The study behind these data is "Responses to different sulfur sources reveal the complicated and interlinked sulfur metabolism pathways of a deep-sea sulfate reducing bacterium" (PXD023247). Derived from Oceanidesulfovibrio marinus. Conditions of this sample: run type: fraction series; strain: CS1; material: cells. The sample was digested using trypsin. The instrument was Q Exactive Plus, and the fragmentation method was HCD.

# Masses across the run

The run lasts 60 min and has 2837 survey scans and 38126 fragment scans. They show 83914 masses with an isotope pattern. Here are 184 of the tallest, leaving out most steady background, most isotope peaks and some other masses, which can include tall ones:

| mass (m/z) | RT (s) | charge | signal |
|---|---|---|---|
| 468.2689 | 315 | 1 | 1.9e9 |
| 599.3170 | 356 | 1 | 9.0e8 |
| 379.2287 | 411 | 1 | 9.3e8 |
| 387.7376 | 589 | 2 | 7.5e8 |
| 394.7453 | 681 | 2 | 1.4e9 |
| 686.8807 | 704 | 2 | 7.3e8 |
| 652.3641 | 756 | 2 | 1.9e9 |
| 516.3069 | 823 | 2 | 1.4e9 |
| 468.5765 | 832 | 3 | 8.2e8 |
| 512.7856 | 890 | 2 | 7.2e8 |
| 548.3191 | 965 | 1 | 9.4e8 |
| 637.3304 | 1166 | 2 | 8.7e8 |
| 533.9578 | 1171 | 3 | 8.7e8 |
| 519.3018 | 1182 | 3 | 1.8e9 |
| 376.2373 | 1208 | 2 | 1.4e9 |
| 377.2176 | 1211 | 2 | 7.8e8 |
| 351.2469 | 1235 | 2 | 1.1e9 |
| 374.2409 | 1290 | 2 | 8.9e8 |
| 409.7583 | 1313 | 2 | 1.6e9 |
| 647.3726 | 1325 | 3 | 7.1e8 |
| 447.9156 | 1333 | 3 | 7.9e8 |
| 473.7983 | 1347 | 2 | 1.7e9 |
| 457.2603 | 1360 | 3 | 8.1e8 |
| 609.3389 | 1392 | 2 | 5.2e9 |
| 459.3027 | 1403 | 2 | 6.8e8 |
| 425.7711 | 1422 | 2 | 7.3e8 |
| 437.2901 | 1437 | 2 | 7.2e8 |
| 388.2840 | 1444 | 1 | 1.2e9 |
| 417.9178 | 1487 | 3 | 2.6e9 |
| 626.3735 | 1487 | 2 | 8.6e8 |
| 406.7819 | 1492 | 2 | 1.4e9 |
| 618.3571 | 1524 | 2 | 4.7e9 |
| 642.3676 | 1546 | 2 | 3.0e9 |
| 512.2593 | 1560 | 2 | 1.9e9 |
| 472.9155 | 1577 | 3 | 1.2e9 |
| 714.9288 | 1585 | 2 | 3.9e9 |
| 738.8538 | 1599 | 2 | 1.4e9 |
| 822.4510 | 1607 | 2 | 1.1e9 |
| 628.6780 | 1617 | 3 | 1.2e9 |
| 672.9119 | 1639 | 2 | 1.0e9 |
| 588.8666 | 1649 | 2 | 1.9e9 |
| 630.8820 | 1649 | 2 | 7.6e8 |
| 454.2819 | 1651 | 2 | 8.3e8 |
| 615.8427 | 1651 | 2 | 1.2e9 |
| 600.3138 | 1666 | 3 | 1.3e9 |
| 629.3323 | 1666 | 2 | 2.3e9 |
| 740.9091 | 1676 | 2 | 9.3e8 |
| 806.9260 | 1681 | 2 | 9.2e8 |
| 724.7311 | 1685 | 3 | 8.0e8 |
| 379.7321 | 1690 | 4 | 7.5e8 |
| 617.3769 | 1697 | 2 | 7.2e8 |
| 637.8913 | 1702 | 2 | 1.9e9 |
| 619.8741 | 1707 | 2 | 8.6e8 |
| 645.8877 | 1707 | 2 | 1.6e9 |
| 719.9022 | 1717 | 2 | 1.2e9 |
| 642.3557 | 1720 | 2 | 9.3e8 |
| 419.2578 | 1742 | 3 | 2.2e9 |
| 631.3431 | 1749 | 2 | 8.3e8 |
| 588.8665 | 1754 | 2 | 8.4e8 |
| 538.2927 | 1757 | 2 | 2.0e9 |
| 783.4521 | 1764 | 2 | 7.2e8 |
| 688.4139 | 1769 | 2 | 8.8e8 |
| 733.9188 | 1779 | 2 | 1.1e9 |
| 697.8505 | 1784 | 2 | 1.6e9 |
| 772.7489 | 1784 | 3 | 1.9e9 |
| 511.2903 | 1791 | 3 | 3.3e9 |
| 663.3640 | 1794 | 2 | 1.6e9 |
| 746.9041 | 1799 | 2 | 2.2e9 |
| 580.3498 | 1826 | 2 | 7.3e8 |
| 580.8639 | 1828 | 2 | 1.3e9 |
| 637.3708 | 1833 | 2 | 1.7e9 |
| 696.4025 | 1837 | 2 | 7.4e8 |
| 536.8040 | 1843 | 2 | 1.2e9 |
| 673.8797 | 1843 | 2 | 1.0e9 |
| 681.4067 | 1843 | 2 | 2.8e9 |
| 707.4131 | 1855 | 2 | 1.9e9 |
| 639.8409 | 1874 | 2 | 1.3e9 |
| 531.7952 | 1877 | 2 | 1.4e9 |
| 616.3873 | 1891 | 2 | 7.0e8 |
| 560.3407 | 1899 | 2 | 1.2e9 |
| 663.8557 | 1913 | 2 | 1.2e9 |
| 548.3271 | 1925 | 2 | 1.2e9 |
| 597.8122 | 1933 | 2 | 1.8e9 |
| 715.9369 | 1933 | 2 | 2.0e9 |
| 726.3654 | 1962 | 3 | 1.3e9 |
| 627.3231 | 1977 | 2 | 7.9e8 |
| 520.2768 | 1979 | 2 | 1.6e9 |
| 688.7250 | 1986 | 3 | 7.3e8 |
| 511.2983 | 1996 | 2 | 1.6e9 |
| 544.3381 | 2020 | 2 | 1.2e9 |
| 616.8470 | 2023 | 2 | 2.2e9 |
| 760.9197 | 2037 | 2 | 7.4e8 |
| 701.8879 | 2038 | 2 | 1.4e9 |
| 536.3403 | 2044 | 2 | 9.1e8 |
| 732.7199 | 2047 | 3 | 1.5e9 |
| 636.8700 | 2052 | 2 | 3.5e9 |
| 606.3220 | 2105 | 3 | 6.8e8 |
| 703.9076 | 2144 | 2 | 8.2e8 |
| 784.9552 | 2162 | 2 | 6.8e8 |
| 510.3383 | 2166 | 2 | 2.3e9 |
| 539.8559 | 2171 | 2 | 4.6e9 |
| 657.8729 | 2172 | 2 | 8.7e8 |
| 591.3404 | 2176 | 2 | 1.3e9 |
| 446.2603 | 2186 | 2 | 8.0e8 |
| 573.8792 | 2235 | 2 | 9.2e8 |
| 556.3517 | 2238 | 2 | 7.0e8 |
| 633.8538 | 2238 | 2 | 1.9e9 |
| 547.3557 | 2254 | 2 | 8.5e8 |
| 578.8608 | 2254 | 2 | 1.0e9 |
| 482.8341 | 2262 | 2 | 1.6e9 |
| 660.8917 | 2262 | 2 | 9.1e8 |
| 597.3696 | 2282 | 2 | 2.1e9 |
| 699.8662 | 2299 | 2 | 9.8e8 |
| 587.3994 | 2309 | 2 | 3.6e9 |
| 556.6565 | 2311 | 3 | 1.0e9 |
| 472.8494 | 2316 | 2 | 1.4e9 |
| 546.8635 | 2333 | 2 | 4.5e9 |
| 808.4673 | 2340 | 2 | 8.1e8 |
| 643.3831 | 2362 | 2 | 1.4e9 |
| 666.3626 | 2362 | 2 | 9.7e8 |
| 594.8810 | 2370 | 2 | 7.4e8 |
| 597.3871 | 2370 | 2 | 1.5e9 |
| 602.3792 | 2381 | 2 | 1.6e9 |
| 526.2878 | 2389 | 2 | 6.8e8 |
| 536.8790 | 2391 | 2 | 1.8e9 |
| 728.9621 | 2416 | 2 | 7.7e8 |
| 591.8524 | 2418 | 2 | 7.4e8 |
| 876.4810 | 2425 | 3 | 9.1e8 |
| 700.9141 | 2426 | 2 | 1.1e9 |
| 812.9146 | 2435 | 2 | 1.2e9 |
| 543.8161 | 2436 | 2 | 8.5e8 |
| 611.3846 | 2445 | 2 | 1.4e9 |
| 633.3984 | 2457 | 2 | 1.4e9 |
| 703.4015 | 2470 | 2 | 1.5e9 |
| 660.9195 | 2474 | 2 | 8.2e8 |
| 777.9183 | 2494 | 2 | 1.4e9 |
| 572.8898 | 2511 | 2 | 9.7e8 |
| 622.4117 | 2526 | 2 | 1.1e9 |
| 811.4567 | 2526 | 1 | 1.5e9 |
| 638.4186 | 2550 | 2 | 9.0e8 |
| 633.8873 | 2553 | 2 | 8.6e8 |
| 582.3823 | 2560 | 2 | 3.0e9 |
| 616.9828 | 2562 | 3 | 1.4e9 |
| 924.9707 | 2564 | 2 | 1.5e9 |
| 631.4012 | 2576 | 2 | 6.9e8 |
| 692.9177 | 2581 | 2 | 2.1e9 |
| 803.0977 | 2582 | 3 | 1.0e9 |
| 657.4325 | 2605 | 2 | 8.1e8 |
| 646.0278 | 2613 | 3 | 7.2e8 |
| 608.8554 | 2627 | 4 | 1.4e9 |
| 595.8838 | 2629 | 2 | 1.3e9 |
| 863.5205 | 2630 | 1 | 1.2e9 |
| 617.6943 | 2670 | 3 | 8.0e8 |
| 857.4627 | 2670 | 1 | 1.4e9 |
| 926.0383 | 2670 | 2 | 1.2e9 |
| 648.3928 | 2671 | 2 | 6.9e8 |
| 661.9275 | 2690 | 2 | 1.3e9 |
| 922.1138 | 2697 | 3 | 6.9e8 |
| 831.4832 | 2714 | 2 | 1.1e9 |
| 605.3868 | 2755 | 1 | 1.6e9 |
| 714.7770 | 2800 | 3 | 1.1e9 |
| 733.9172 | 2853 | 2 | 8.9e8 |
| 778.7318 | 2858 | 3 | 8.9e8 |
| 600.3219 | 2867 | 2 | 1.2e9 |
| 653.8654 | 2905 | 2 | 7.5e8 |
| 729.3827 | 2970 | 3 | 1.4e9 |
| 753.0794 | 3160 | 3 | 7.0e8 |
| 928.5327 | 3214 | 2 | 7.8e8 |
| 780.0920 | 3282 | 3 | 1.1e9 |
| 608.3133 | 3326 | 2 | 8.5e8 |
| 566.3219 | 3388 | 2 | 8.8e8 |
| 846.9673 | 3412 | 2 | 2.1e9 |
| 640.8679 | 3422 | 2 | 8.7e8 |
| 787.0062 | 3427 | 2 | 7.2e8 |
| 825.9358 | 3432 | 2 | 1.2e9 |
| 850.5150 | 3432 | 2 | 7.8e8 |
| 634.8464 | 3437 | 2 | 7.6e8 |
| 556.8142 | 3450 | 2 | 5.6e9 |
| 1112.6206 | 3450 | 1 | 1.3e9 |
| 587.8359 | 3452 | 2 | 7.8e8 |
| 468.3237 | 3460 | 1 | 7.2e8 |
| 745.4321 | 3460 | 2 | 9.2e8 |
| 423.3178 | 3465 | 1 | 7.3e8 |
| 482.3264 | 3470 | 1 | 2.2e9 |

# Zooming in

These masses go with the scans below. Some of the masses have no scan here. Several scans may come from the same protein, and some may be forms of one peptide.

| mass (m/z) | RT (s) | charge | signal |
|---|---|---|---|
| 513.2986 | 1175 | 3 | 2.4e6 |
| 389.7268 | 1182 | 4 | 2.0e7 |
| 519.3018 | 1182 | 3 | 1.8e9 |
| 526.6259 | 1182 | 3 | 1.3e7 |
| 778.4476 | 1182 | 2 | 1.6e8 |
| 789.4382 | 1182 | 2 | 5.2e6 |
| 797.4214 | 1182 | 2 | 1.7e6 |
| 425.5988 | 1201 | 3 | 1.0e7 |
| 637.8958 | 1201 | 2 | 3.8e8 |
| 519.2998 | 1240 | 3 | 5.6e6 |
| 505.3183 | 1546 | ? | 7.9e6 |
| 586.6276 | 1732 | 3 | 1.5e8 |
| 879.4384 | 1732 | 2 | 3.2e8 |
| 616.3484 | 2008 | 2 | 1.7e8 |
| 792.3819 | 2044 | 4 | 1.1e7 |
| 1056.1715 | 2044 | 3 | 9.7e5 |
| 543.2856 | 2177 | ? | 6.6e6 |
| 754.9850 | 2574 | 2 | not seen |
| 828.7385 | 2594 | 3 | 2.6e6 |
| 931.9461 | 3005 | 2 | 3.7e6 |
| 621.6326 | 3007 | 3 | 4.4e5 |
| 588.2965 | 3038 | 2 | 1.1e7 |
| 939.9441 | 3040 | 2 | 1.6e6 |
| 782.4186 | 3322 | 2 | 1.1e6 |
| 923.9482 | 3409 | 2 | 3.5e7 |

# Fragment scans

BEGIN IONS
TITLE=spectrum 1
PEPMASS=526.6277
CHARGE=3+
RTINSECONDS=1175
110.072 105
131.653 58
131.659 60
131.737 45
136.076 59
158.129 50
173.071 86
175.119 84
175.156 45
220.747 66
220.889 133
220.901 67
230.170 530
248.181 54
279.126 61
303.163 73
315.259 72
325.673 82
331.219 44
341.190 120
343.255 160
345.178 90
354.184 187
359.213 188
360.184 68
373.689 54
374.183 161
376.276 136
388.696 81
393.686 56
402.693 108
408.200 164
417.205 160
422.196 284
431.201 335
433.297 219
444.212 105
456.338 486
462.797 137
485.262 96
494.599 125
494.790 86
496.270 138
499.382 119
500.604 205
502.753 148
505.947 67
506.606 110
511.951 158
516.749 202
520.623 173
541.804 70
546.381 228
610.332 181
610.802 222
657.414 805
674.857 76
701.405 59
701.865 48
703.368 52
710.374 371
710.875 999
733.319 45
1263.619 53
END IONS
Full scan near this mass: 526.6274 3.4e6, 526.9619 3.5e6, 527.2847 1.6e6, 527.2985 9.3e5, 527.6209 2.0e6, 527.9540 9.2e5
ID: [TMT6plex]-EHIGGGTELGK[TMT6plex] plus a sodium ion in place of a proton (+21.982 Da), site not determined
Assignment confidence: 90%
From: Adenylate kinase (adk, A0A6P1ZIH6)
Ions assigned: 230.170 -> tag ion, 546.381 -> y3, 433.297 -> y2, 516.749 -> b8++, 359.213 -> b1, 610.332 -> y10++, 520.623 -> parent-H2O+++, 496.270 -> b2, 376.276 -> y1, 110.072 -> imm(H), 485.262 -> y8++, 541.804 -> y9++, 331.219 -> a1

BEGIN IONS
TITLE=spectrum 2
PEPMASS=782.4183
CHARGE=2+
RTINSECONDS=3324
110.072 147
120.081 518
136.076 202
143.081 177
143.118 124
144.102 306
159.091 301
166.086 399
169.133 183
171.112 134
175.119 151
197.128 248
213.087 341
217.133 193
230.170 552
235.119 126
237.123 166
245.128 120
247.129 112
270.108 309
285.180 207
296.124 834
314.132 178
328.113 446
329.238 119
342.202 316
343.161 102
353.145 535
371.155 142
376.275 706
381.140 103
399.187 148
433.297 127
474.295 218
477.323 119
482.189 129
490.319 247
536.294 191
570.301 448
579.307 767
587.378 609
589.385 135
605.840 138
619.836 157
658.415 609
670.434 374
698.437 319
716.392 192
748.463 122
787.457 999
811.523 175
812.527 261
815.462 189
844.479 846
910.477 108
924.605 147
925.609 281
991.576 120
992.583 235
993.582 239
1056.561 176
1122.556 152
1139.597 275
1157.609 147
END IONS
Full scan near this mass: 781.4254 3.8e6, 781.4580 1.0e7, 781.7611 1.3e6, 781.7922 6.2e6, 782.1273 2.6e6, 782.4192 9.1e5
ID: [TMT6plex]-MIIAEGPDTVAAF
Assignment confidence: 99%
From: Aspartate aminotransferase family protein (E8L03_14020, A0ABX6NJX7)
Ions assigned: 787.457 -> b5, 844.479 -> b6, 296.124 -> int PDT-H2O, 587.378 -> b3, 658.415 -> b4, 230.170 -> tag ion, 120.081 -> imm(F), 166.086 -> y1, 270.108 -> int GPD, 1139.597 -> b9-H2O, 474.295 -> b2, 314.132 -> int PDT, 1056.561 -> b8, 237.123 -> y2, 1157.609 -> b9, 371.155 -> int GPDT

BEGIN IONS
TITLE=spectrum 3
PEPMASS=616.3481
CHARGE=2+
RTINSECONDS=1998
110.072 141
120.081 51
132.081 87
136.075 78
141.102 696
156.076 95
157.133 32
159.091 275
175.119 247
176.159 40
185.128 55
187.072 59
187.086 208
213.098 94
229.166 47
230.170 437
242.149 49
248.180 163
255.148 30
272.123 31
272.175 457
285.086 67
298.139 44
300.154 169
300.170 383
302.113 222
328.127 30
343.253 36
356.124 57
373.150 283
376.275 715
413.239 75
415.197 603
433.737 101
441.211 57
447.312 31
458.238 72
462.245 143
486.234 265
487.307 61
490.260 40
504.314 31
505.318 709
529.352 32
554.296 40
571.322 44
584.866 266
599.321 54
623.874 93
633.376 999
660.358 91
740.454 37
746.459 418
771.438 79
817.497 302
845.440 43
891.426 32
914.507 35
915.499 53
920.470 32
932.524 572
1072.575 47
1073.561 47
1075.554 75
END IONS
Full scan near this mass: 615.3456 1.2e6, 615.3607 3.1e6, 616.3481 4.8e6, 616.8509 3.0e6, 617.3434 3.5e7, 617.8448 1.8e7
ID: LWDALQEK[TMT6plex]
Assignment confidence: 99%
From: Adenylate kinase (adk, A0A6P1ZIH6)
Ions assigned: 633.376 -> y3, 376.275 -> y1, 505.318 -> y2, 415.197 -> b3, 932.524 -> y6, 272.175 -> a2, 230.170 -> tag ion, 746.459 -> y4, 300.170 -> b2, 817.497 -> y5, 373.150 -> int WDA, 159.091 -> imm(W), 486.234 -> b4, 302.113 -> int WD, 300.154 -> int DAL, 458.238 -> a4, 487.307 -> y2-H2O, 187.072 -> int DA, 185.128 -> int AL, 599.321 -> b5, 915.499 -> y6-NH3, 242.149 -> int LQ, 571.322 -> a5, 914.507 -> y6-H2O, 157.133 -> int AL-CO

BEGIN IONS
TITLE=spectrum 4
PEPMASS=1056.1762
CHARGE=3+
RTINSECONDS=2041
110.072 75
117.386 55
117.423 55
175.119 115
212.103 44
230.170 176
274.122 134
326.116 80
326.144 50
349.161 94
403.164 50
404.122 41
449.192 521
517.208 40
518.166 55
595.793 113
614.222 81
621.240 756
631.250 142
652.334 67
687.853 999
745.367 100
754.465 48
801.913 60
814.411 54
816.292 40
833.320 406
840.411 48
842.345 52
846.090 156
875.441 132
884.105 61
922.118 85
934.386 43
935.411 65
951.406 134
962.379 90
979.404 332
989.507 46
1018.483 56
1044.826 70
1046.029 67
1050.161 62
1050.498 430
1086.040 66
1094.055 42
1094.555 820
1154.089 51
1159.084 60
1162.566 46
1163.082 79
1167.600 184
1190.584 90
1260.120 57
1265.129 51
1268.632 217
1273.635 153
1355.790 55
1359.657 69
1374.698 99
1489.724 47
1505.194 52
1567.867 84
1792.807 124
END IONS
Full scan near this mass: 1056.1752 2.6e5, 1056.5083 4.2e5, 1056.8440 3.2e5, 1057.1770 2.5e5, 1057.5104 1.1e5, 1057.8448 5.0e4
ID: LC[Carbamidomethyl]ENNPNHPNNIFIDAIK[TMT6plex]PDGDNC[Carbamidomethyl]R
Assignment confidence: 99%
From: Adenylate kinase (adk, A0A6P1ZIH6)
Ions assigned: 687.853 -> y10++, 1094.555 -> y17++, 621.240 -> y5, 449.192 -> y3, 1050.498 -> parent-NH3+++, 833.320 -> y7, 979.404 -> b8, 1268.632 -> y20++, 1167.600 -> b18++, 230.170 -> tag ion, 1273.635 -> b20++, 631.250 -> b5, 274.122 -> b2, 951.406 -> a8, 875.441 -> y13++, 1792.807 -> b15, 175.119 -> y1, 595.793 -> y8++, 745.367 -> y11++, 1374.698 -> y10, 349.161 -> int PNH, 962.379 -> b8-NH3, 1190.584 -> y8, 922.118 -> y22+++, 614.222 -> b5-NH3, 1163.082 -> y18++, 110.072 -> imm(H), 1359.657 -> b22++, 652.334 -> y9++, 1046.029 -> y16++, 1086.040 -> y17-NH3++, 1050.161 -> parent-H2O+++, 801.913 -> y12++, 1159.084 -> b18-NH3++, 1260.120 -> y20-NH3++, 1018.483 -> y24+++, 518.166 -> int C[Carbamidomethyl]ENN, 842.345 -> b7, 1265.129 -> b20-NH3++, 403.164 -> b3, 326.144 -> int NNP, 1489.724 -> y11, 212.103 -> int NP, 404.122 -> int C[Carbamidomethyl]EN, 517.208 -> b4, 816.292 -> y7-NH3

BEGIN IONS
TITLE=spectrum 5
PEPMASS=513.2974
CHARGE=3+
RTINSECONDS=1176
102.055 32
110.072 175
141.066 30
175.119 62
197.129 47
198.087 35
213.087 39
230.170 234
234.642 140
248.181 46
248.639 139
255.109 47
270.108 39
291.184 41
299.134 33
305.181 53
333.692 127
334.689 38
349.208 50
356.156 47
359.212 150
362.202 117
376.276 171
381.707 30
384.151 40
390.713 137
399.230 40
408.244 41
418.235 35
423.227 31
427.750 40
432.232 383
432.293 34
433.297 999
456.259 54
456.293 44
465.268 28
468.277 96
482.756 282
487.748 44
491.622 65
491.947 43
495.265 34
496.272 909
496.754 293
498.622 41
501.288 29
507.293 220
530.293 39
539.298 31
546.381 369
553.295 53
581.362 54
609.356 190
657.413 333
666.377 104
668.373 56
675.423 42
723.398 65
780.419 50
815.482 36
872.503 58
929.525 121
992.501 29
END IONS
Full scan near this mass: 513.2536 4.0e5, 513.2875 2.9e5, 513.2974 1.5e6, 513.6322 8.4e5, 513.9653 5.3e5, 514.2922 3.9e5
Against scan 1, the neutral mass is about 39.99 Da lighter. The peaks in common include scan 1's b1, b2, y1, y2 and y3. Shifted by that mass, divided by the ion's charge: scan 1's b8++ to 496.754, y8++ to 465.268.
ID: [TMT6plex]-EHIGGGT[Dehydrated]ELGK[TMT6plex]
Assignment confidence: 85%
Lower-ranked matches: other [15%]
From: Adenylate kinase (adk, A0A6P1ZIH6)
Ions assigned: 433.297 -> y2, 496.272 -> b2, 432.232 -> b7++, 546.381 -> y3, 657.413 -> y4-H2O, 496.754 -> b8++, 230.170 -> tag ion, 507.293 -> parent-H2O+++, 609.356 -> b3, 110.072 -> imm(H), 376.276 -> y1, 359.212 -> b1, 248.639 -> b2++, 390.713 -> b6++, 333.692 -> b4++, 929.525 -> y8, 362.202 -> b5++, 666.377 -> b4, 468.277 -> a2, 723.398 -> b5, 872.503 -> y7, 456.259 -> y8-H2O++, 581.362 -> a3, 305.181 -> b3++, 553.295 -> b9++, 780.419 -> b6, 255.109 -> int GGGT[Dehydrated], 487.748 -> b8-H2O++, 675.423 -> y4, 408.244 -> y6++, 427.750 -> y7-H2O++, 270.108 -> int GT[Dehydrated]E, 213.087 -> int T[Dehydrated]E, 815.482 -> y6, 198.087 -> int GGT[Dehydrated], 102.055 -> imm(E), 423.227 -> b7-H2O++, 381.707 -> b6-H2O++, 141.066 -> int GT[Dehydrated], 992.501 -> b8, 465.268 -> y8++

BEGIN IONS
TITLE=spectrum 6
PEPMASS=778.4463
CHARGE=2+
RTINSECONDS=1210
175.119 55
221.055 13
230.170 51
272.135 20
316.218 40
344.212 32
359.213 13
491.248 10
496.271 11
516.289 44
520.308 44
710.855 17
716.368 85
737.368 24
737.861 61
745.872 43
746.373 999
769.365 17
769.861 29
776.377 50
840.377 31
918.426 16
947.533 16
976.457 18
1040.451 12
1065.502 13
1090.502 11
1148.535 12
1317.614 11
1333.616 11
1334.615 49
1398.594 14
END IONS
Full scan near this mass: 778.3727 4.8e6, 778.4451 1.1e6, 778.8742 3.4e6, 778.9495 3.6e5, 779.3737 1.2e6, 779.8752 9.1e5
Compared with scan 5, the neutral mass is about 18.01 Da heavier. The peaks in common include that scan's b1 and b2. Shifted by that mass: that scan's y8 to 947.533.
ID: [TMT6plex]-EHIGGGTELGK[TMT6plex]
Assignment confidence: 90%
From: Adenylate kinase (adk, A0A6P1ZIH6)
Ions assigned: 230.170 -> tag ion, 947.533 -> y8, 359.213 -> b1, 496.271 -> b2

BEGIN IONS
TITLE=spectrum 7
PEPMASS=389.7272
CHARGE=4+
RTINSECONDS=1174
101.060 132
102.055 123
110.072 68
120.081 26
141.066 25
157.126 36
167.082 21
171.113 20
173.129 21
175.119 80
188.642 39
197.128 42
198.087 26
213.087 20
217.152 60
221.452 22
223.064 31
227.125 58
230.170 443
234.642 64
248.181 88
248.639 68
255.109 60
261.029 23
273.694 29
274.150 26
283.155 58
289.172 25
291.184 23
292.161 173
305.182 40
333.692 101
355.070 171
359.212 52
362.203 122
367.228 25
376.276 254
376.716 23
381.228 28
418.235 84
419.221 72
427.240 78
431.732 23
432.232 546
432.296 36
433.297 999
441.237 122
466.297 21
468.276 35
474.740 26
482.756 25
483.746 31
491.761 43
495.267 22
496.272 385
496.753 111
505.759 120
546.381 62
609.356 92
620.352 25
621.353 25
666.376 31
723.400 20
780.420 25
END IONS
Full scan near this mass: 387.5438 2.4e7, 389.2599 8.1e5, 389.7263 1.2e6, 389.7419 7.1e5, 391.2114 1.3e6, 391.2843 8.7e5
Against scan 5, this peptide measures about 18.01 Da heavier. Shared peaks include that scan's b4, b4++, b5, b5++, b6, y1, y2 and y3. Shifted by that mass, divided by the ion's charge: that scan's b7++ to 441.237, b8++ to 505.759.
ID: [TMT6plex]-EHIGGGTELGK[TMT6plex]
Assignment confidence: 99%
From: Adenylate kinase (adk, A0A6P1ZIH6)
Ions assigned: 433.297 -> y2, 432.232 -> b7-H2O++, 230.170 -> tag ion, 496.272 -> b2, 376.276 -> y1, 102.055 -> imm(E), 441.237 -> b7++, 362.203 -> b5++, 505.759 -> b8++, 496.753 -> b8-H2O++, 333.692 -> b4++, 609.356 -> b3, 110.072 -> imm(H), 248.639 -> b2++, 546.381 -> y3, 217.152 -> y2++, 359.212 -> b1, 305.182 -> b3++, 188.642 -> y1++, 468.276 -> a2, 666.376 -> b4, 273.694 -> y3++, 780.420 -> b6, 723.400 -> b5, 171.113 -> int IG

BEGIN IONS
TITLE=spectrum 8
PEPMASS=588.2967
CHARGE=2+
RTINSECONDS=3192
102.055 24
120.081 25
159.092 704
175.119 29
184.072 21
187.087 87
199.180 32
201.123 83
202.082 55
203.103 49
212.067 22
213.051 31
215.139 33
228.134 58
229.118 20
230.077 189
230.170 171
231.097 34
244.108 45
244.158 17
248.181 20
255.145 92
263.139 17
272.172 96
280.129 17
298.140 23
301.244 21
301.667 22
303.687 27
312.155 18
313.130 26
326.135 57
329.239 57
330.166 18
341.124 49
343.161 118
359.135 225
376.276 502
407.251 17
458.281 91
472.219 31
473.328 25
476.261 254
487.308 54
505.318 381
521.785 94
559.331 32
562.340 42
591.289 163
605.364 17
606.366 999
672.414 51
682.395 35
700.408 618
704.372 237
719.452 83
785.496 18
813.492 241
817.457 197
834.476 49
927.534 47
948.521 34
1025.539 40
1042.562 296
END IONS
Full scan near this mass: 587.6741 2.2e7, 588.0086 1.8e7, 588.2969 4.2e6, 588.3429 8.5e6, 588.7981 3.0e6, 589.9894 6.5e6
ID: DGWLLDGFPR
Assignment confidence: 99%
From: Adenylate kinase (adk, A0A6P1ZIH6)
Ions assigned: 159.092 -> imm(W), 476.261 -> y4, 704.372 -> y6, 359.135 -> b3, 817.457 -> y7, 591.289 -> y5, 272.172 -> y2, 255.145 -> y2-NH3, 341.124 -> b3-H2O, 472.219 -> b4, 175.119 -> y1, 120.081 -> imm(F)

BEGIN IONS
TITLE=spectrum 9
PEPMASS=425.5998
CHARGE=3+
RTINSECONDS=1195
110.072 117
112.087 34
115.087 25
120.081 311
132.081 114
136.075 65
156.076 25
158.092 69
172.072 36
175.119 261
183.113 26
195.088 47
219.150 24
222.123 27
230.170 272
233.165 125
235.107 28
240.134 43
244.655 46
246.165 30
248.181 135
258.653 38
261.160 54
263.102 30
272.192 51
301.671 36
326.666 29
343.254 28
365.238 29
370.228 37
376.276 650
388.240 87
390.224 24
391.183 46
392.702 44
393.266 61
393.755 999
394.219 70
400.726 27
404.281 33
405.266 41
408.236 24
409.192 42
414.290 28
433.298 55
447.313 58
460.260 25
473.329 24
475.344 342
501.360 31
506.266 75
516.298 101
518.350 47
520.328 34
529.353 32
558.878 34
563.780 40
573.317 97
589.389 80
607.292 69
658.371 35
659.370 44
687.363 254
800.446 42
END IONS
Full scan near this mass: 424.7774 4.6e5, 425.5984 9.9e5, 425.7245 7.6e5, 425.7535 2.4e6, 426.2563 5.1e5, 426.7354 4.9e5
ID: [TMT6plex]-GTQGNLVK[TMT6plex]
Assignment confidence: 99%
From: Adenylate kinase (adk, A0A6P1ZIH6)
Ions assigned: 376.276 -> y1, 475.344 -> y2, 230.170 -> tag ion, 687.363 -> b5, 516.298 -> b3, 573.317 -> b4, 388.240 -> b2, 659.370 -> a5, 800.446 -> b6, 370.228 -> b2-H2O

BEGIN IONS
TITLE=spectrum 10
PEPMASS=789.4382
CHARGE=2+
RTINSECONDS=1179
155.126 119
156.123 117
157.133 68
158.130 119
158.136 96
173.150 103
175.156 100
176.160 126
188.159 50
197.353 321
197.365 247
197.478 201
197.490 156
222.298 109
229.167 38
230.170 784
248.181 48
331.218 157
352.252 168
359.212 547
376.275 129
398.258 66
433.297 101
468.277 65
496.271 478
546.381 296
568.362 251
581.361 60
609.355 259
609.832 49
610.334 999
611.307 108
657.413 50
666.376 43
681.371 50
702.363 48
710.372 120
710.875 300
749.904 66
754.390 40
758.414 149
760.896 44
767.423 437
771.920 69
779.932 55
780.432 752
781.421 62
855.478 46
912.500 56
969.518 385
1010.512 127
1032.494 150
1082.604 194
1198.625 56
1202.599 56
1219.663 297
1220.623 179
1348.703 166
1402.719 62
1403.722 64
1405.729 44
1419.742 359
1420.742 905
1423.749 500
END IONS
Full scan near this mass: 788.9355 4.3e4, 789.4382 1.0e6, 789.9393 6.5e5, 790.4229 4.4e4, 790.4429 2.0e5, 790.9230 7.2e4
The same neutral mass as scan 1, in a different charge state and at about the same time. Recurring here: that scan's b1, b2, y1, y2, y3 and y10++.
ID: [TMT6plex]-EHIGGGTELGK[TMT6plex] with a sodium ion in place of a proton (+21.982 Da); the site is not settled
Assignment confidence: 90%
From: Adenylate kinase (adk, A0A6P1ZIH6)
Ions assigned: 610.334 -> y10++, 230.170 -> tag ion, 359.212 -> b1, 496.271 -> b2, 969.518 -> y8, 1219.663 -> y10, 546.381 -> y3, 609.355 -> b3, 1082.604 -> y9, 331.218 -> a1, 1032.494 -> b8, 376.275 -> y1, 433.297 -> y2, 468.277 -> a2, 781.421 -> y5-NH3, 581.361 -> a3, 1202.599 -> b10, 912.500 -> y7, 855.478 -> y6, 666.376 -> b4

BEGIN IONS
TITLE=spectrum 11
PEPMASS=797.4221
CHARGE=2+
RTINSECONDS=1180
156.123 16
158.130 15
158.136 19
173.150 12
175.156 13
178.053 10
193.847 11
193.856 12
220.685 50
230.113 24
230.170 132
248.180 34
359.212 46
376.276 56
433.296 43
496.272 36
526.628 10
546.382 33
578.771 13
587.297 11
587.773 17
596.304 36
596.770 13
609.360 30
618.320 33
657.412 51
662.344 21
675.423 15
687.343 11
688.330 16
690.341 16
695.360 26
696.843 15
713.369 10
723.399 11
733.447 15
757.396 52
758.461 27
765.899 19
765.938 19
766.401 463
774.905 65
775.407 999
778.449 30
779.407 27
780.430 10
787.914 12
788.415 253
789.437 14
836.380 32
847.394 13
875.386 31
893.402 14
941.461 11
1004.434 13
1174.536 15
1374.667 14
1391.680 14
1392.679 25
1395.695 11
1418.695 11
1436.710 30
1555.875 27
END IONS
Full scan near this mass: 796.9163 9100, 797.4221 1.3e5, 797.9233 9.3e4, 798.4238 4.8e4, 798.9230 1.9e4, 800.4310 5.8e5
Against scan 7, the neutral mass is about 37.95 Da heavier. Shared peaks include scan 7's b1, b2, b3, b5, b6, y1, y2 and y3.
ID: [TMT6plex]-EHIGGGTELGK[TMT6plex] plus a calcium ion in place of two protons (+37.947 Da), site not determined
Assignment confidence: 75%
Lower-ranked matches: other [25%]
From: Adenylate kinase (adk, A0A6P1ZIH6), if the peptide is right
Ions assigned: 788.415 -> parent-H2O++, 230.170 -> tag ion, 376.276 -> y1, 359.212 -> b1, 433.296 -> y2, 496.272 -> b2, 618.320 -> y10++, 546.382 -> y3, 609.360 -> b3, 695.360 -> y4-H2O, 723.399 -> b5, 713.369 -> y4, 780.430 -> b6

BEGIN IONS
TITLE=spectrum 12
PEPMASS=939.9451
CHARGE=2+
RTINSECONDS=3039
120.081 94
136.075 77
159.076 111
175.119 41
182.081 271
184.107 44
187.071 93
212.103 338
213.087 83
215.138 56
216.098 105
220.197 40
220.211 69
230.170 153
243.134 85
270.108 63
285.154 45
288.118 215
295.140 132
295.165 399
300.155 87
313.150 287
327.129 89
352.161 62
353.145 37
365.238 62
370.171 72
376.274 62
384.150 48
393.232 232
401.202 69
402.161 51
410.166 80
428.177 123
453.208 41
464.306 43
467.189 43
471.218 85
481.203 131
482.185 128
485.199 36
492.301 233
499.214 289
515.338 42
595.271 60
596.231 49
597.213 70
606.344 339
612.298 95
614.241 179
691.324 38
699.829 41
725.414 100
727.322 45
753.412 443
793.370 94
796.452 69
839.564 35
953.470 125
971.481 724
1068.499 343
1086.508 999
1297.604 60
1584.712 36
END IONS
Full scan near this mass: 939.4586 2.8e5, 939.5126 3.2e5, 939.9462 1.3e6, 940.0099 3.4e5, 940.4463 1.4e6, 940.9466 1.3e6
ID: [TMT6plex]-YVNFW[Dioxidation]DPNTGELY
Assignment confidence: 90%
From: Branched-chain amino acid ABC transporter substrate-binding protein (DQK91_04950, A0A6P1ZNW6)
Ions assigned: 1086.508 -> b6, 971.481 -> b5, 753.412 -> b4, 295.165 -> y2, 1068.499 -> b6-H2O, 606.344 -> b3, 212.103 -> int PN, 499.214 -> int PNTGE, 313.150 -> int PNT, 182.081 -> y1, 492.301 -> b2, 393.232 -> b1, 288.118 -> int TGE, 230.170 -> tag ion, 295.140 -> int PNT-H2O, 953.470 -> b5-H2O, 428.177 -> int DPNT, 159.076 -> int TG, 216.098 -> int NT, 725.414 -> a4, 612.298 -> int PNTGEL, 120.081 -> imm(F), 793.370 -> y7, 187.071 -> int GE, 327.129 -> int DPN, 300.155 -> int GEL, 243.134 -> int EL, 213.087 -> int DP, 136.075 -> imm(Y), 370.171 -> int PNTG, 401.202 -> int TGEL, 270.108 -> int TGE-H2O, 365.238 -> a1, 1297.604 -> b8, 215.138 -> int EL-CO, 402.161 -> int NTGE, 184.107 -> int PN-CO, 464.306 -> a2, 1584.712 -> b11

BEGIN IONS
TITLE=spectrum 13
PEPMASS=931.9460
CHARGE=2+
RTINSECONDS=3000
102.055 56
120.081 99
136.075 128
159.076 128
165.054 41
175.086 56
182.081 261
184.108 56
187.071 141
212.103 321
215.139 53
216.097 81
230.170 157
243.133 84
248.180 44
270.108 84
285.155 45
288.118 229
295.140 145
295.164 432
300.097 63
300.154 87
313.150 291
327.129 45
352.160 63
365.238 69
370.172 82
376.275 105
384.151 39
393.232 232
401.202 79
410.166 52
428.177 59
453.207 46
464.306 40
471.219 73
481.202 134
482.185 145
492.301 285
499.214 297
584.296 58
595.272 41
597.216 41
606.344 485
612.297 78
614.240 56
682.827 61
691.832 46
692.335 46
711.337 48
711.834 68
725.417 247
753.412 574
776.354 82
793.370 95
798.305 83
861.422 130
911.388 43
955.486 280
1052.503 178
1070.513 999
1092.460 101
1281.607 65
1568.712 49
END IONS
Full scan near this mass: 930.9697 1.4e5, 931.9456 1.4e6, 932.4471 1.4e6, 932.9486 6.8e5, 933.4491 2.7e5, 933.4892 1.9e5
Relative to scan 12, the neutral mass is about 16.00 Da lighter. The peaks in common include scan 12's b1, b2, b3, b4, y1, y2 and y7. Shifted by that mass: that scan's b5 to 955.486, b6 to 1070.513, b8 to 1281.607, b11 to 1568.712.
ID: [TMT6plex]-YVNFW[Oxidation]DPNTGELY
Assignment confidence: 90%
From: Branched-chain amino acid ABC transporter substrate-binding protein (DQK91_04950, A0A6P1ZNW6)
Ions assigned: 1070.513 -> b6, 753.412 -> b4, 606.344 -> b3, 295.164 -> y2, 212.103 -> int PN, 499.214 -> int PNTGE, 313.150 -> int PNT, 492.301 -> b2, 955.486 -> b5, 182.081 -> y1, 725.417 -> a4, 393.232 -> b1, 288.118 -> int TGE, 1052.503 -> b6-H2O, 230.170 -> tag ion, 295.140 -> int PNT-H2O, 187.071 -> int GE, 136.075 -> imm(Y), 159.076 -> int TG, 1092.460 -> y9-H2O, 120.081 -> imm(F), 793.370 -> y7, 300.154 -> int GEL, 270.108 -> int TGE-H2O, 243.133 -> int EL, 370.172 -> int PNTG, 216.097 -> int NT, 401.202 -> int TGEL, 612.297 -> int PNTGEL, 365.238 -> a1, 1281.607 -> b8, 428.177 -> int DPNT, 102.055 -> imm(E), 184.108 -> int PN-CO, 215.139 -> int EL-CO, 1568.712 -> b11, 327.129 -> int DPN, 464.306 -> a2

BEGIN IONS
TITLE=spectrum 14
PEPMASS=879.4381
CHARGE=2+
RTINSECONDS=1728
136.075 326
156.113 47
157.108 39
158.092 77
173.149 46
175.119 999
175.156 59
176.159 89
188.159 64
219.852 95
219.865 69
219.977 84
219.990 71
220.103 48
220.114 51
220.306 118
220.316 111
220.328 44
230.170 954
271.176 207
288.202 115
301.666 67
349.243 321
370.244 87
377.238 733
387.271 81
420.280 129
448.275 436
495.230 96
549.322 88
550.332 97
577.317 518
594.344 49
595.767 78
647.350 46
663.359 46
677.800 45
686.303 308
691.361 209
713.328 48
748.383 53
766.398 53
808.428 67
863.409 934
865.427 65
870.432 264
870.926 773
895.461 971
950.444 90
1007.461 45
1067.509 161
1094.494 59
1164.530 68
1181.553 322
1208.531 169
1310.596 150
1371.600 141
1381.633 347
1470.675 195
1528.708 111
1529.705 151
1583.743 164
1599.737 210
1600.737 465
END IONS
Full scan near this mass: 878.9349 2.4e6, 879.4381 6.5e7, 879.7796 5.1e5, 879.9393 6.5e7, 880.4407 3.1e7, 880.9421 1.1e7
ID: [TMT6plex]-FAENGDSGSNYVIR
Assignment confidence: 99%
From: Branched-chain amino acid ABC transporter substrate-binding protein (DQK91_04950, A0A6P1ZNW6)
Ions assigned: 175.119 -> y1, 895.461 -> y8, 230.170 -> tag ion, 863.409 -> b6, 870.926 -> parent-NH3++, 377.238 -> b1, 577.317 -> b3, 448.275 -> b2, 1381.633 -> y13, 136.075 -> imm(Y), 1181.553 -> y11, 349.243 -> a1, 870.432 -> parent-H2O++, 691.361 -> b4, 271.176 -> y2-NH3, 1470.675 -> b12, 1208.531 -> b10, 1583.743 -> b13, 1067.509 -> y10, 1310.596 -> y12, 1371.600 -> b11, 420.280 -> a2, 288.202 -> y2, 550.332 -> y4, 950.444 -> b7, 549.322 -> a3, 370.244 -> y3-NH3, 387.271 -> y3, 158.092 -> y1-NH3, 1164.530 -> y11-NH3, 808.428 -> y7, 1094.494 -> b9, 748.383 -> b5, 647.350 -> y5-NH3, 1007.461 -> b8, 157.108 -> y1-H2O

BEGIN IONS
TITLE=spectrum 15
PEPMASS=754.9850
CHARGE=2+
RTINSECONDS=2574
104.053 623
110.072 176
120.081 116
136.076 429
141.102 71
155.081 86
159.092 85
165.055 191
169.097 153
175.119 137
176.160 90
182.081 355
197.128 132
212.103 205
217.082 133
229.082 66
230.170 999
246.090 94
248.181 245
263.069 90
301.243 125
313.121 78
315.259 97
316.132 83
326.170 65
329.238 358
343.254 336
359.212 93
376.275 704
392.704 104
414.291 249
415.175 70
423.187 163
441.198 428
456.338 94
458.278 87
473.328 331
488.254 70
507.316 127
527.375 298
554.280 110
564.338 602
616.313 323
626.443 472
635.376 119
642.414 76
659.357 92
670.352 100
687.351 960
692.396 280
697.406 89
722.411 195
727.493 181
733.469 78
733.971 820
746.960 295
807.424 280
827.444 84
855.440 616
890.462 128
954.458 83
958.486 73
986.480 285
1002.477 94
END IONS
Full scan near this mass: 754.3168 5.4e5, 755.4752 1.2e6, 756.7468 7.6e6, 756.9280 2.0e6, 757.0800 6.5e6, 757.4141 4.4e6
ID: unknown

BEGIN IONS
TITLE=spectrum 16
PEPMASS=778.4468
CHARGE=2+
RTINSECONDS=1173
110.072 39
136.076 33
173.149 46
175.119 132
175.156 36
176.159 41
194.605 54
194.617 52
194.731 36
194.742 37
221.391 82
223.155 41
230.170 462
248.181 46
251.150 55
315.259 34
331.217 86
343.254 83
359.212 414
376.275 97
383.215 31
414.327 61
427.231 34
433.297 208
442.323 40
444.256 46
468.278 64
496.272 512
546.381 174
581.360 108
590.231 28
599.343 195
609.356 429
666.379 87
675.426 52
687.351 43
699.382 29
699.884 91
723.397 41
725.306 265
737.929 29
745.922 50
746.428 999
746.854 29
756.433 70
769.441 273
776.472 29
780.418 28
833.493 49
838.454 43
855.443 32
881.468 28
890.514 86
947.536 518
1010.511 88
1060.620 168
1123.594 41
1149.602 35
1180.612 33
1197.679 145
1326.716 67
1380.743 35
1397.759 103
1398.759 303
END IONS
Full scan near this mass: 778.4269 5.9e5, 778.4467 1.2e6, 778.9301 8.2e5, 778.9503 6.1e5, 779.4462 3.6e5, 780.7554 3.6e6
The same neutral mass as scan 7, in a different charge state and at about the same time. Shared peaks include that scan's b2, b3, b4, b5, b6, y1, y2 and y3.
ID: [TMT6plex]-EHIGGGTELGK[TMT6plex]
Assignment confidence: 99%
From: Adenylate kinase (adk, A0A6P1ZIH6)
Ions assigned: 947.536 -> y8, 496.272 -> b2, 230.170 -> tag ion, 609.356 -> b3, 359.212 -> b1, 769.441 -> parent-H2O++, 433.297 -> y2, 599.343 -> y10++, 546.381 -> y3, 1060.620 -> y9, 1197.679 -> y10, 581.360 -> a3, 376.275 -> y1, 1010.511 -> b8, 666.379 -> b4, 331.217 -> a1, 890.514 -> y7, 468.278 -> a2, 251.150 -> int HI, 675.426 -> y4, 833.493 -> y6, 723.397 -> b5, 1123.594 -> b9, 223.155 -> int HI-CO, 110.072 -> imm(H), 1180.612 -> b10, 776.472 -> y5, 881.468 -> b7, 780.418 -> b6

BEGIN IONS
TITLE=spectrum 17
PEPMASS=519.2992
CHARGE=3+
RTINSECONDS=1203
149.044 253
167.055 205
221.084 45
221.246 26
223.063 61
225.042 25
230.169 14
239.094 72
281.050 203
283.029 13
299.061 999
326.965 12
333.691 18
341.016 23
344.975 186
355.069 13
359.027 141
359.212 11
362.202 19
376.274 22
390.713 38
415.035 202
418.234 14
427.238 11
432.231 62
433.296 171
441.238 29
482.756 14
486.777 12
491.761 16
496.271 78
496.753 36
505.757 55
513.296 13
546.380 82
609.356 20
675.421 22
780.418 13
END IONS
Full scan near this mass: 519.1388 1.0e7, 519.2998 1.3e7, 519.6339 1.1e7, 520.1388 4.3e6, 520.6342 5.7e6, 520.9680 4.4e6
The same neutral mass as scan 16, at another charge. Recurring here: that scan's b1, b2, b3, b6, y1, y2, y3 and y4.
ID: [TMT6plex]-EHIGGGTELGK[TMT6plex]
Assignment confidence: 99%
From: Adenylate kinase (adk, A0A6P1ZIH6)
Ions assigned: 433.296 -> y2, 546.380 -> y3, 496.271 -> b2, 432.231 -> b7-H2O++, 505.757 -> b8++, 390.713 -> b6++, 496.753 -> b8-H2O++, 441.238 -> b7++, 675.421 -> y4, 376.274 -> y1, 609.356 -> b3, 362.202 -> b5++, 333.691 -> b4++, 230.169 -> tag ion, 513.296 -> parent-H2O+++, 780.418 -> b6, 359.212 -> b1

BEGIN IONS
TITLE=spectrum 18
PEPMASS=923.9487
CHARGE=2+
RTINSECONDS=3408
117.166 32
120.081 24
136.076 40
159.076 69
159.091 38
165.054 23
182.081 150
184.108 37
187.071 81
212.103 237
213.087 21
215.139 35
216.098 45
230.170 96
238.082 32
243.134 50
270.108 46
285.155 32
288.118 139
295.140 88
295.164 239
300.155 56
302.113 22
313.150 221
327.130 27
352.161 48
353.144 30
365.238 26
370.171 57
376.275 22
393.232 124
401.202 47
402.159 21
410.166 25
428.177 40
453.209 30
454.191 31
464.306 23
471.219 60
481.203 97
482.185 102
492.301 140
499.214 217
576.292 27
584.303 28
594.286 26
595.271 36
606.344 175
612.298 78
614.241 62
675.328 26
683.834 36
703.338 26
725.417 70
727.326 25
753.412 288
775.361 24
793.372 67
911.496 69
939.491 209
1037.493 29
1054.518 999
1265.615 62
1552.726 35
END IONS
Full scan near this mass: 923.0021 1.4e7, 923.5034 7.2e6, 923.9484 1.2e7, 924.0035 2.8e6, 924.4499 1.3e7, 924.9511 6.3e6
Against scan 13, this peptide measures about 15.99 Da lighter. Recurring here: scan 13's b1, b2, b3, b4, y1, y2 and y7. Moved by the same mass: scan 13's b5 to 939.491, b6 to 1054.518, b8 to 1265.615, b11 to 1552.726.
ID: [TMT6plex]-YVNFWDPNTGELY
Assignment confidence: 99%
From: Branched-chain amino acid ABC transporter substrate-binding protein (DQK91_04950, A0A6P1ZNW6)
Ions assigned: 1054.518 -> b6, 753.412 -> b4, 295.164 -> y2, 212.103 -> int PN, 313.150 -> int PNT, 499.214 -> int PNTGE, 939.491 -> b5, 606.344 -> b3, 182.081 -> y1, 492.301 -> b2, 288.118 -> int TGE, 393.232 -> b1, 230.170 -> tag ion, 295.140 -> int PNT-H2O, 187.071 -> int GE, 612.298 -> int PNTGEL, 725.417 -> a4, 159.076 -> int TG, 911.496 -> a5, 793.372 -> y7, 1265.615 -> b8, 370.171 -> int PNTG, 300.155 -> int GEL, 243.134 -> int EL, 401.202 -> int TGEL, 270.108 -> int TGE-H2O, 216.098 -> int NT, 136.076 -> imm(Y), 428.177 -> int DPNT, 159.091 -> imm(W), 184.108 -> int PN-CO, 215.139 -> int EL-CO, 1552.726 -> b11, 1037.493 -> b6-NH3, 327.130 -> int DPN, 365.238 -> a1, 775.361 -> y7-H2O, 120.081 -> imm(F), 464.306 -> a2, 302.113 -> int WD, 213.087 -> int DP, 402.159 -> int NTGE

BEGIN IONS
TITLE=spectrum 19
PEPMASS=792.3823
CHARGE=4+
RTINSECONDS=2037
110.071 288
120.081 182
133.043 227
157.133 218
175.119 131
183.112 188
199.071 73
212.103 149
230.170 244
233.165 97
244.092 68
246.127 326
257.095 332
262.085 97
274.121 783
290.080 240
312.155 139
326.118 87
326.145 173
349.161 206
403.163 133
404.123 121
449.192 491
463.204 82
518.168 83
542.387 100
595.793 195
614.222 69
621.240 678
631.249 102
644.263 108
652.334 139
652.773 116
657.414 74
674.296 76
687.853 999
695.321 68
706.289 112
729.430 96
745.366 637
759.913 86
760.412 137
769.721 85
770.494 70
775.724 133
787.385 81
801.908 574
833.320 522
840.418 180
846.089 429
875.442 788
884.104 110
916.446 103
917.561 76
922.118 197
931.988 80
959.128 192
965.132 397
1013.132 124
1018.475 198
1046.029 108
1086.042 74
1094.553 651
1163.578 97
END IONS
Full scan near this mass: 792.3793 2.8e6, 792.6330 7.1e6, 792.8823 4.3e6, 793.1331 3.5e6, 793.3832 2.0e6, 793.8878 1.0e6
The same neutral mass as scan 4, at another charge and at about the same time. Recurring here: scan 4's y10++, y11++, y12++, y13++, y16++, y17++, y22+++ and y24+++.
ID: LC[Carbamidomethyl]ENNPNHPNNIFIDAIK[TMT6plex]PDGDNC[Carbamidomethyl]R
Assignment confidence: 99%
From: Adenylate kinase (adk, A0A6P1ZIH6)
Ions assigned: 687.853 -> y10++, 875.442 -> y13++, 274.121 -> b2, 621.240 -> y5, 1094.553 -> y17++, 745.366 -> y11++, 801.908 -> y12++, 833.320 -> y7, 449.192 -> y3, 846.089 -> y20+++, 965.132 -> y23+++, 246.127 -> a2, 110.071 -> imm(H), 230.170 -> tag ion, 290.080 -> int C[Carbamidomethyl]E, 133.043 -> imm(C(cam)), 349.161 -> int PNH, 1018.475 -> y24+++, 922.118 -> y22+++, 595.793 -> y8++, 120.081 -> imm(F), 326.145 -> int NNP, 212.103 -> int NP, 652.334 -> y9++, 775.724 -> y18+++, 403.163 -> b3, 175.119 -> y1, 404.123 -> int C[Carbamidomethyl]EN, 652.773 -> b11++, 884.104 -> y21+++, 644.263 -> b11-NH3++, 1046.029 -> y16++, 631.249 -> b5, 542.387 -> int AIK[TMT6plex], 262.085 -> int C[Carbamidomethyl]E-CO, 518.168 -> int C[Carbamidomethyl]ENN, 463.204 -> int NPNH, 931.988 -> y14++, 674.296 -> int PNHPNN, 657.414 -> int DAIK[TMT6plex], 1086.042 -> y17-NH3++, 614.222 -> b5-NH3, 244.092 -> int EN

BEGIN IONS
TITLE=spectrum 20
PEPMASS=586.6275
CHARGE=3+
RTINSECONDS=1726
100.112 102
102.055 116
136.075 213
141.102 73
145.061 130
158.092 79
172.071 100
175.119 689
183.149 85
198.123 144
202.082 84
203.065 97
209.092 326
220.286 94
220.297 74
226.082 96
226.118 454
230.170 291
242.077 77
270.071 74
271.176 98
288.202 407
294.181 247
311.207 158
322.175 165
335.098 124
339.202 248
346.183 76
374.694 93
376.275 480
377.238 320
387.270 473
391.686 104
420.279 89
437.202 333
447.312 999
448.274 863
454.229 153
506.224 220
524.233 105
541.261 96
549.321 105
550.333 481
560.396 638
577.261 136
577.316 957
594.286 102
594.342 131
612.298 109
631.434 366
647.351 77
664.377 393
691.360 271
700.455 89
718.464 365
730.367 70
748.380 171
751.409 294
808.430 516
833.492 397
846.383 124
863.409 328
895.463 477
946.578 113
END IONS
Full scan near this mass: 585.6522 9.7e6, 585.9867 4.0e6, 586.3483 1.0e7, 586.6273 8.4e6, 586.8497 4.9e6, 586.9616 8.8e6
Same neutral mass as scan 14, at another charge and at about the same time. The peaks in common include that scan's b5, b6, y1, y2, y3, y4, y7 and y8.
ID: [TMT6plex]-FAENGDSGSNYVIR
Assignment confidence: 99%
From: Branched-chain amino acid ABC transporter substrate-binding protein (DQK91_04950, A0A6P1ZNW6)
Ions assigned: 577.316 -> b3, 448.274 -> b2, 175.119 -> y1, 808.430 -> y7, 550.333 -> y4, 895.463 -> y8, 387.270 -> y3, 288.202 -> y2, 664.377 -> y5, 863.409 -> b6, 377.238 -> b1, 751.409 -> y6, 230.170 -> tag ion, 691.360 -> b4, 136.075 -> imm(Y), 748.380 -> b5, 145.061 -> int SG, 846.383 -> b6-NH3, 102.055 -> imm(E), 549.321 -> a3, 172.071 -> int NG, 271.176 -> y2-NH3, 203.065 -> int DS, 420.279 -> a2, 202.082 -> int SN, 158.092 -> y1-NH3, 647.351 -> y5-NH3, 730.367 -> b5-H2O

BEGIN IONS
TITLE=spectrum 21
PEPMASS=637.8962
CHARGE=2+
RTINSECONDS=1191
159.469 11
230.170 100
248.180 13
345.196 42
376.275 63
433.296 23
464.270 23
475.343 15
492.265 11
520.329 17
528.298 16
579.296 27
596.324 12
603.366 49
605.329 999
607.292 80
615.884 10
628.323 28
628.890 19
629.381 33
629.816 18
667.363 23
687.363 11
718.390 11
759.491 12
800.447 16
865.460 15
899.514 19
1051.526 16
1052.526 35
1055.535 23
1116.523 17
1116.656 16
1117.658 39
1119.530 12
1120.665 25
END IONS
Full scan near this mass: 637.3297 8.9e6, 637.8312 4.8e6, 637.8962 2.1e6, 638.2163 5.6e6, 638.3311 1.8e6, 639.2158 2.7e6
Same neutral mass as scan 9, in a different charge state and at about the same time. Shared peaks include scan 9's b5, b6, y1 and y2.
ID: [TMT6plex]-GTQGNLVK[TMT6plex]
Assignment confidence: 90%
From: Adenylate kinase (adk, A0A6P1ZIH6)
Ions assigned: 230.170 -> tag ion, 376.275 -> y1, 629.381 -> parent-NH3++, 899.514 -> b7, 628.890 -> parent-H2O++, 800.447 -> b6, 475.343 -> y2, 759.491 -> y5, 687.363 -> b5

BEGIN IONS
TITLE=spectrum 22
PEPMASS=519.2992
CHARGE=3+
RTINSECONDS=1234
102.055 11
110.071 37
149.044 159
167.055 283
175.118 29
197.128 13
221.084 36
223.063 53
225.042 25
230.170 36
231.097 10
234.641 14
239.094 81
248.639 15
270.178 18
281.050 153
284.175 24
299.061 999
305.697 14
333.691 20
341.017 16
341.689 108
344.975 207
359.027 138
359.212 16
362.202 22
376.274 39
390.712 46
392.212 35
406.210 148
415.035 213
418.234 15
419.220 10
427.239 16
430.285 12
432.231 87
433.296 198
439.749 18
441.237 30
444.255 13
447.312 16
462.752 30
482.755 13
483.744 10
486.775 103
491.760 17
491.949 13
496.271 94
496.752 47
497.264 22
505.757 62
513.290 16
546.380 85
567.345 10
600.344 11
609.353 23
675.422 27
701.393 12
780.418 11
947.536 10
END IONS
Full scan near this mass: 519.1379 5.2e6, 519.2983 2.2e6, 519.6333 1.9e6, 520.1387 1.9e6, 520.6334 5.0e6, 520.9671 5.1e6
The same precursor as scan 17. Recurring here: scan 17's b6, b6++, b7++, b8++, y1, y2, y3 and y4.
ID: [TMT6plex]-EHIGGGTELGK[TMT6plex]
Assignment confidence: 99%
From: Adenylate kinase (adk, A0A6P1ZIH6)
Ions assigned: 433.296 -> y2, 496.271 -> b2, 432.231 -> b7-H2O++, 546.380 -> y3, 505.757 -> b8++, 496.752 -> b8-H2O++, 390.712 -> b6++, 376.274 -> y1, 110.071 -> imm(H), 230.170 -> tag ion, 441.237 -> b7++, 675.422 -> y4, 609.353 -> b3, 362.202 -> b5++, 333.691 -> b4++, 513.290 -> parent-H2O+++, 359.212 -> b1, 248.639 -> b2++, 102.055 -> imm(E), 780.418 -> b6, 947.536 -> y8

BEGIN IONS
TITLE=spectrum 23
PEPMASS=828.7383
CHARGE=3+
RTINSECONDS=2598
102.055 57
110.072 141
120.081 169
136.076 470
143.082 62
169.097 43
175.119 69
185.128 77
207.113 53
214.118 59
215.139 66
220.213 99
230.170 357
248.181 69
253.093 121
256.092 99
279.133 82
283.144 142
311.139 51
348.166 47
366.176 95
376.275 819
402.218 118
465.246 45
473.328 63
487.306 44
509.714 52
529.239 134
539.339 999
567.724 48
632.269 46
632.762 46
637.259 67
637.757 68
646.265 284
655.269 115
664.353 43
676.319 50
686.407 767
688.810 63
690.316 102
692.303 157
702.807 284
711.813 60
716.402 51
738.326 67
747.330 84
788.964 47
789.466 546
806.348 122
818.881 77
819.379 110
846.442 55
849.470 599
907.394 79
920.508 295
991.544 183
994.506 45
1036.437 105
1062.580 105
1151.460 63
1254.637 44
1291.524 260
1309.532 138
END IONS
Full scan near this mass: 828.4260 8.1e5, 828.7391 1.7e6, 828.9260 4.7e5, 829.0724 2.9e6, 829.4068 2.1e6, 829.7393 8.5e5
ID: HDIYYNTEDGTLAAAYFYK[TMT6plex]
Assignment confidence: 99%
From: Adenylate kinase (adk, A0A6P1ZIH6)
Ions assigned: 539.339 -> y2, 376.275 -> y1, 686.407 -> y3, 849.470 -> y4, 136.076 -> imm(Y), 230.170 -> tag ion, 920.508 -> y5, 702.807 -> b12-H2O++, 646.265 -> b11-H2O++, 1291.524 -> b11-H2O, 991.544 -> y6, 120.081 -> imm(F), 692.303 -> b5, 283.144 -> int YF-CO, 110.072 -> imm(H), 1309.532 -> b11, 529.239 -> b4, 806.348 -> b6, 253.093 -> b2, 655.269 -> b11++, 1062.580 -> y7, 1036.437 -> b8, 366.176 -> b3, 747.330 -> b13++, 907.394 -> b7, 185.128 -> int LA, 738.326 -> b13-H2O++, 215.139 -> int TL, 1151.460 -> b9, 143.082 -> int AA, 711.813 -> b12++, 214.118 -> int AAA, 102.055 -> imm(E), 509.714 -> b8-H2O++, 311.139 -> int YF, 567.724 -> b9-NH3++, 348.166 -> b3-H2O

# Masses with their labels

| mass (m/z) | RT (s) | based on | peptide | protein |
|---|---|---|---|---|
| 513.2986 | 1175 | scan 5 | [TMT6plex]-EHIGGGT[Dehydrated]ELGK[TMT6plex] | adk |
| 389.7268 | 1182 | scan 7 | [TMT6plex]-EHIGGGTELGK[TMT6plex] | adk |
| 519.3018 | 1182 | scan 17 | [TMT6plex]-EHIGGGTELGK[TMT6plex] | adk |
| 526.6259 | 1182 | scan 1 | [TMT6plex]-EHIGGGTELGK[TMT6plex] with a sodium ion in place of a proton (+21.982 Da); the site is not settled | adk |
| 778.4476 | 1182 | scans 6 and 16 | [TMT6plex]-EHIGGGTELGK[TMT6plex] | adk |
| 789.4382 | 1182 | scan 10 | [TMT6plex]-EHIGGGTELGK[TMT6plex] with a sodium ion in place of a proton (+21.982 Da); the site is not settled | adk |
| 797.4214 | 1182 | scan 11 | [TMT6plex]-EHIGGGTELGK[TMT6plex] with a calcium ion in place of two protons (+37.947 Da); the site is not settled (uncertain) | adk, if the peptide is right |
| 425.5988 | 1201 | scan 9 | [TMT6plex]-GTQGNLVK[TMT6plex] | adk |
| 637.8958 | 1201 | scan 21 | [TMT6plex]-GTQGNLVK[TMT6plex] | adk |
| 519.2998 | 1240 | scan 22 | [TMT6plex]-EHIGGGTELGK[TMT6plex] | adk |
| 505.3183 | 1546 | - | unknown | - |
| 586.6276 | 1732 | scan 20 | [TMT6plex]-FAENGDSGSNYVIR | Branched-chain amino acid ABC transporter substrate-binding protein (A0A6P1ZNW6) |
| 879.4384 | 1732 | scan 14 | [TMT6plex]-FAENGDSGSNYVIR | Branched-chain amino acid ABC transporter substrate-binding protein (A0A6P1ZNW6) |
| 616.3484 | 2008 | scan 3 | LWDALQEK[TMT6plex] | adk |
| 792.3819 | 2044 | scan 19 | LC[Carbamidomethyl]ENNPNHPNNIFIDAIK[TMT6plex]PDGDNC[Carbamidomethyl]R | adk |
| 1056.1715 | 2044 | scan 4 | LC[Carbamidomethyl]ENNPNHPNNIFIDAIK[TMT6plex]PDGDNC[Carbamidomethyl]R | adk |
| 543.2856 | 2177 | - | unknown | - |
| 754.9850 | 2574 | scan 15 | unknown | - |
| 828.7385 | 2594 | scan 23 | HDIYYNTEDGTLAAAYFYK[TMT6plex] | adk |
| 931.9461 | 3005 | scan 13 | [TMT6plex]-YVNFW[Oxidation]DPNTGELY | Branched-chain amino acid ABC transporter substrate-binding protein (A0A6P1ZNW6) |
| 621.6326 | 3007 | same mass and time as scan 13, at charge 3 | [TMT6plex]-YVNFW[Oxidation]DPNTGELY | Branched-chain amino acid ABC transporter substrate-binding protein (A0A6P1ZNW6) |
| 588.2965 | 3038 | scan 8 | DGWLLDGFPR | adk |
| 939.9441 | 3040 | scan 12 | [TMT6plex]-YVNFW[Dioxidation]DPNTGELY | Branched-chain amino acid ABC transporter substrate-binding protein (A0A6P1ZNW6) |
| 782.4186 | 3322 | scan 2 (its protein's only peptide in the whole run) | [TMT6plex]-MIIAEGPDTVAAF | Aspartate aminotransferase family protein (A0ABX6NJX7) (rests on one peptide) |
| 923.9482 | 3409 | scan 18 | [TMT6plex]-YVNFWDPNTGELY | Branched-chain amino acid ABC transporter substrate-binding protein (A0A6P1ZNW6) |

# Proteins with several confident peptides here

- Scans 1, 3, 4, 5, 6, 7, 8, 9, 10, 16, 17, 19, 21, 22 and 23: 6 peptides of Adenylate kinase (adk, A0A6P1ZIH6). These scans cover residues 14-21, 37-47, 78-87, 95-102, 128-152 and 174-192 of its 223 residues. Scan 11 may belong here too.
- Scans 12, 13, 14, 18 and 20: 2 peptides of Branched-chain amino acid ABC transporter substrate-binding protein (DQK91_04950, A0A6P1ZNW6). These scans cover residues 345-358 and 365-377 of its 377 residues.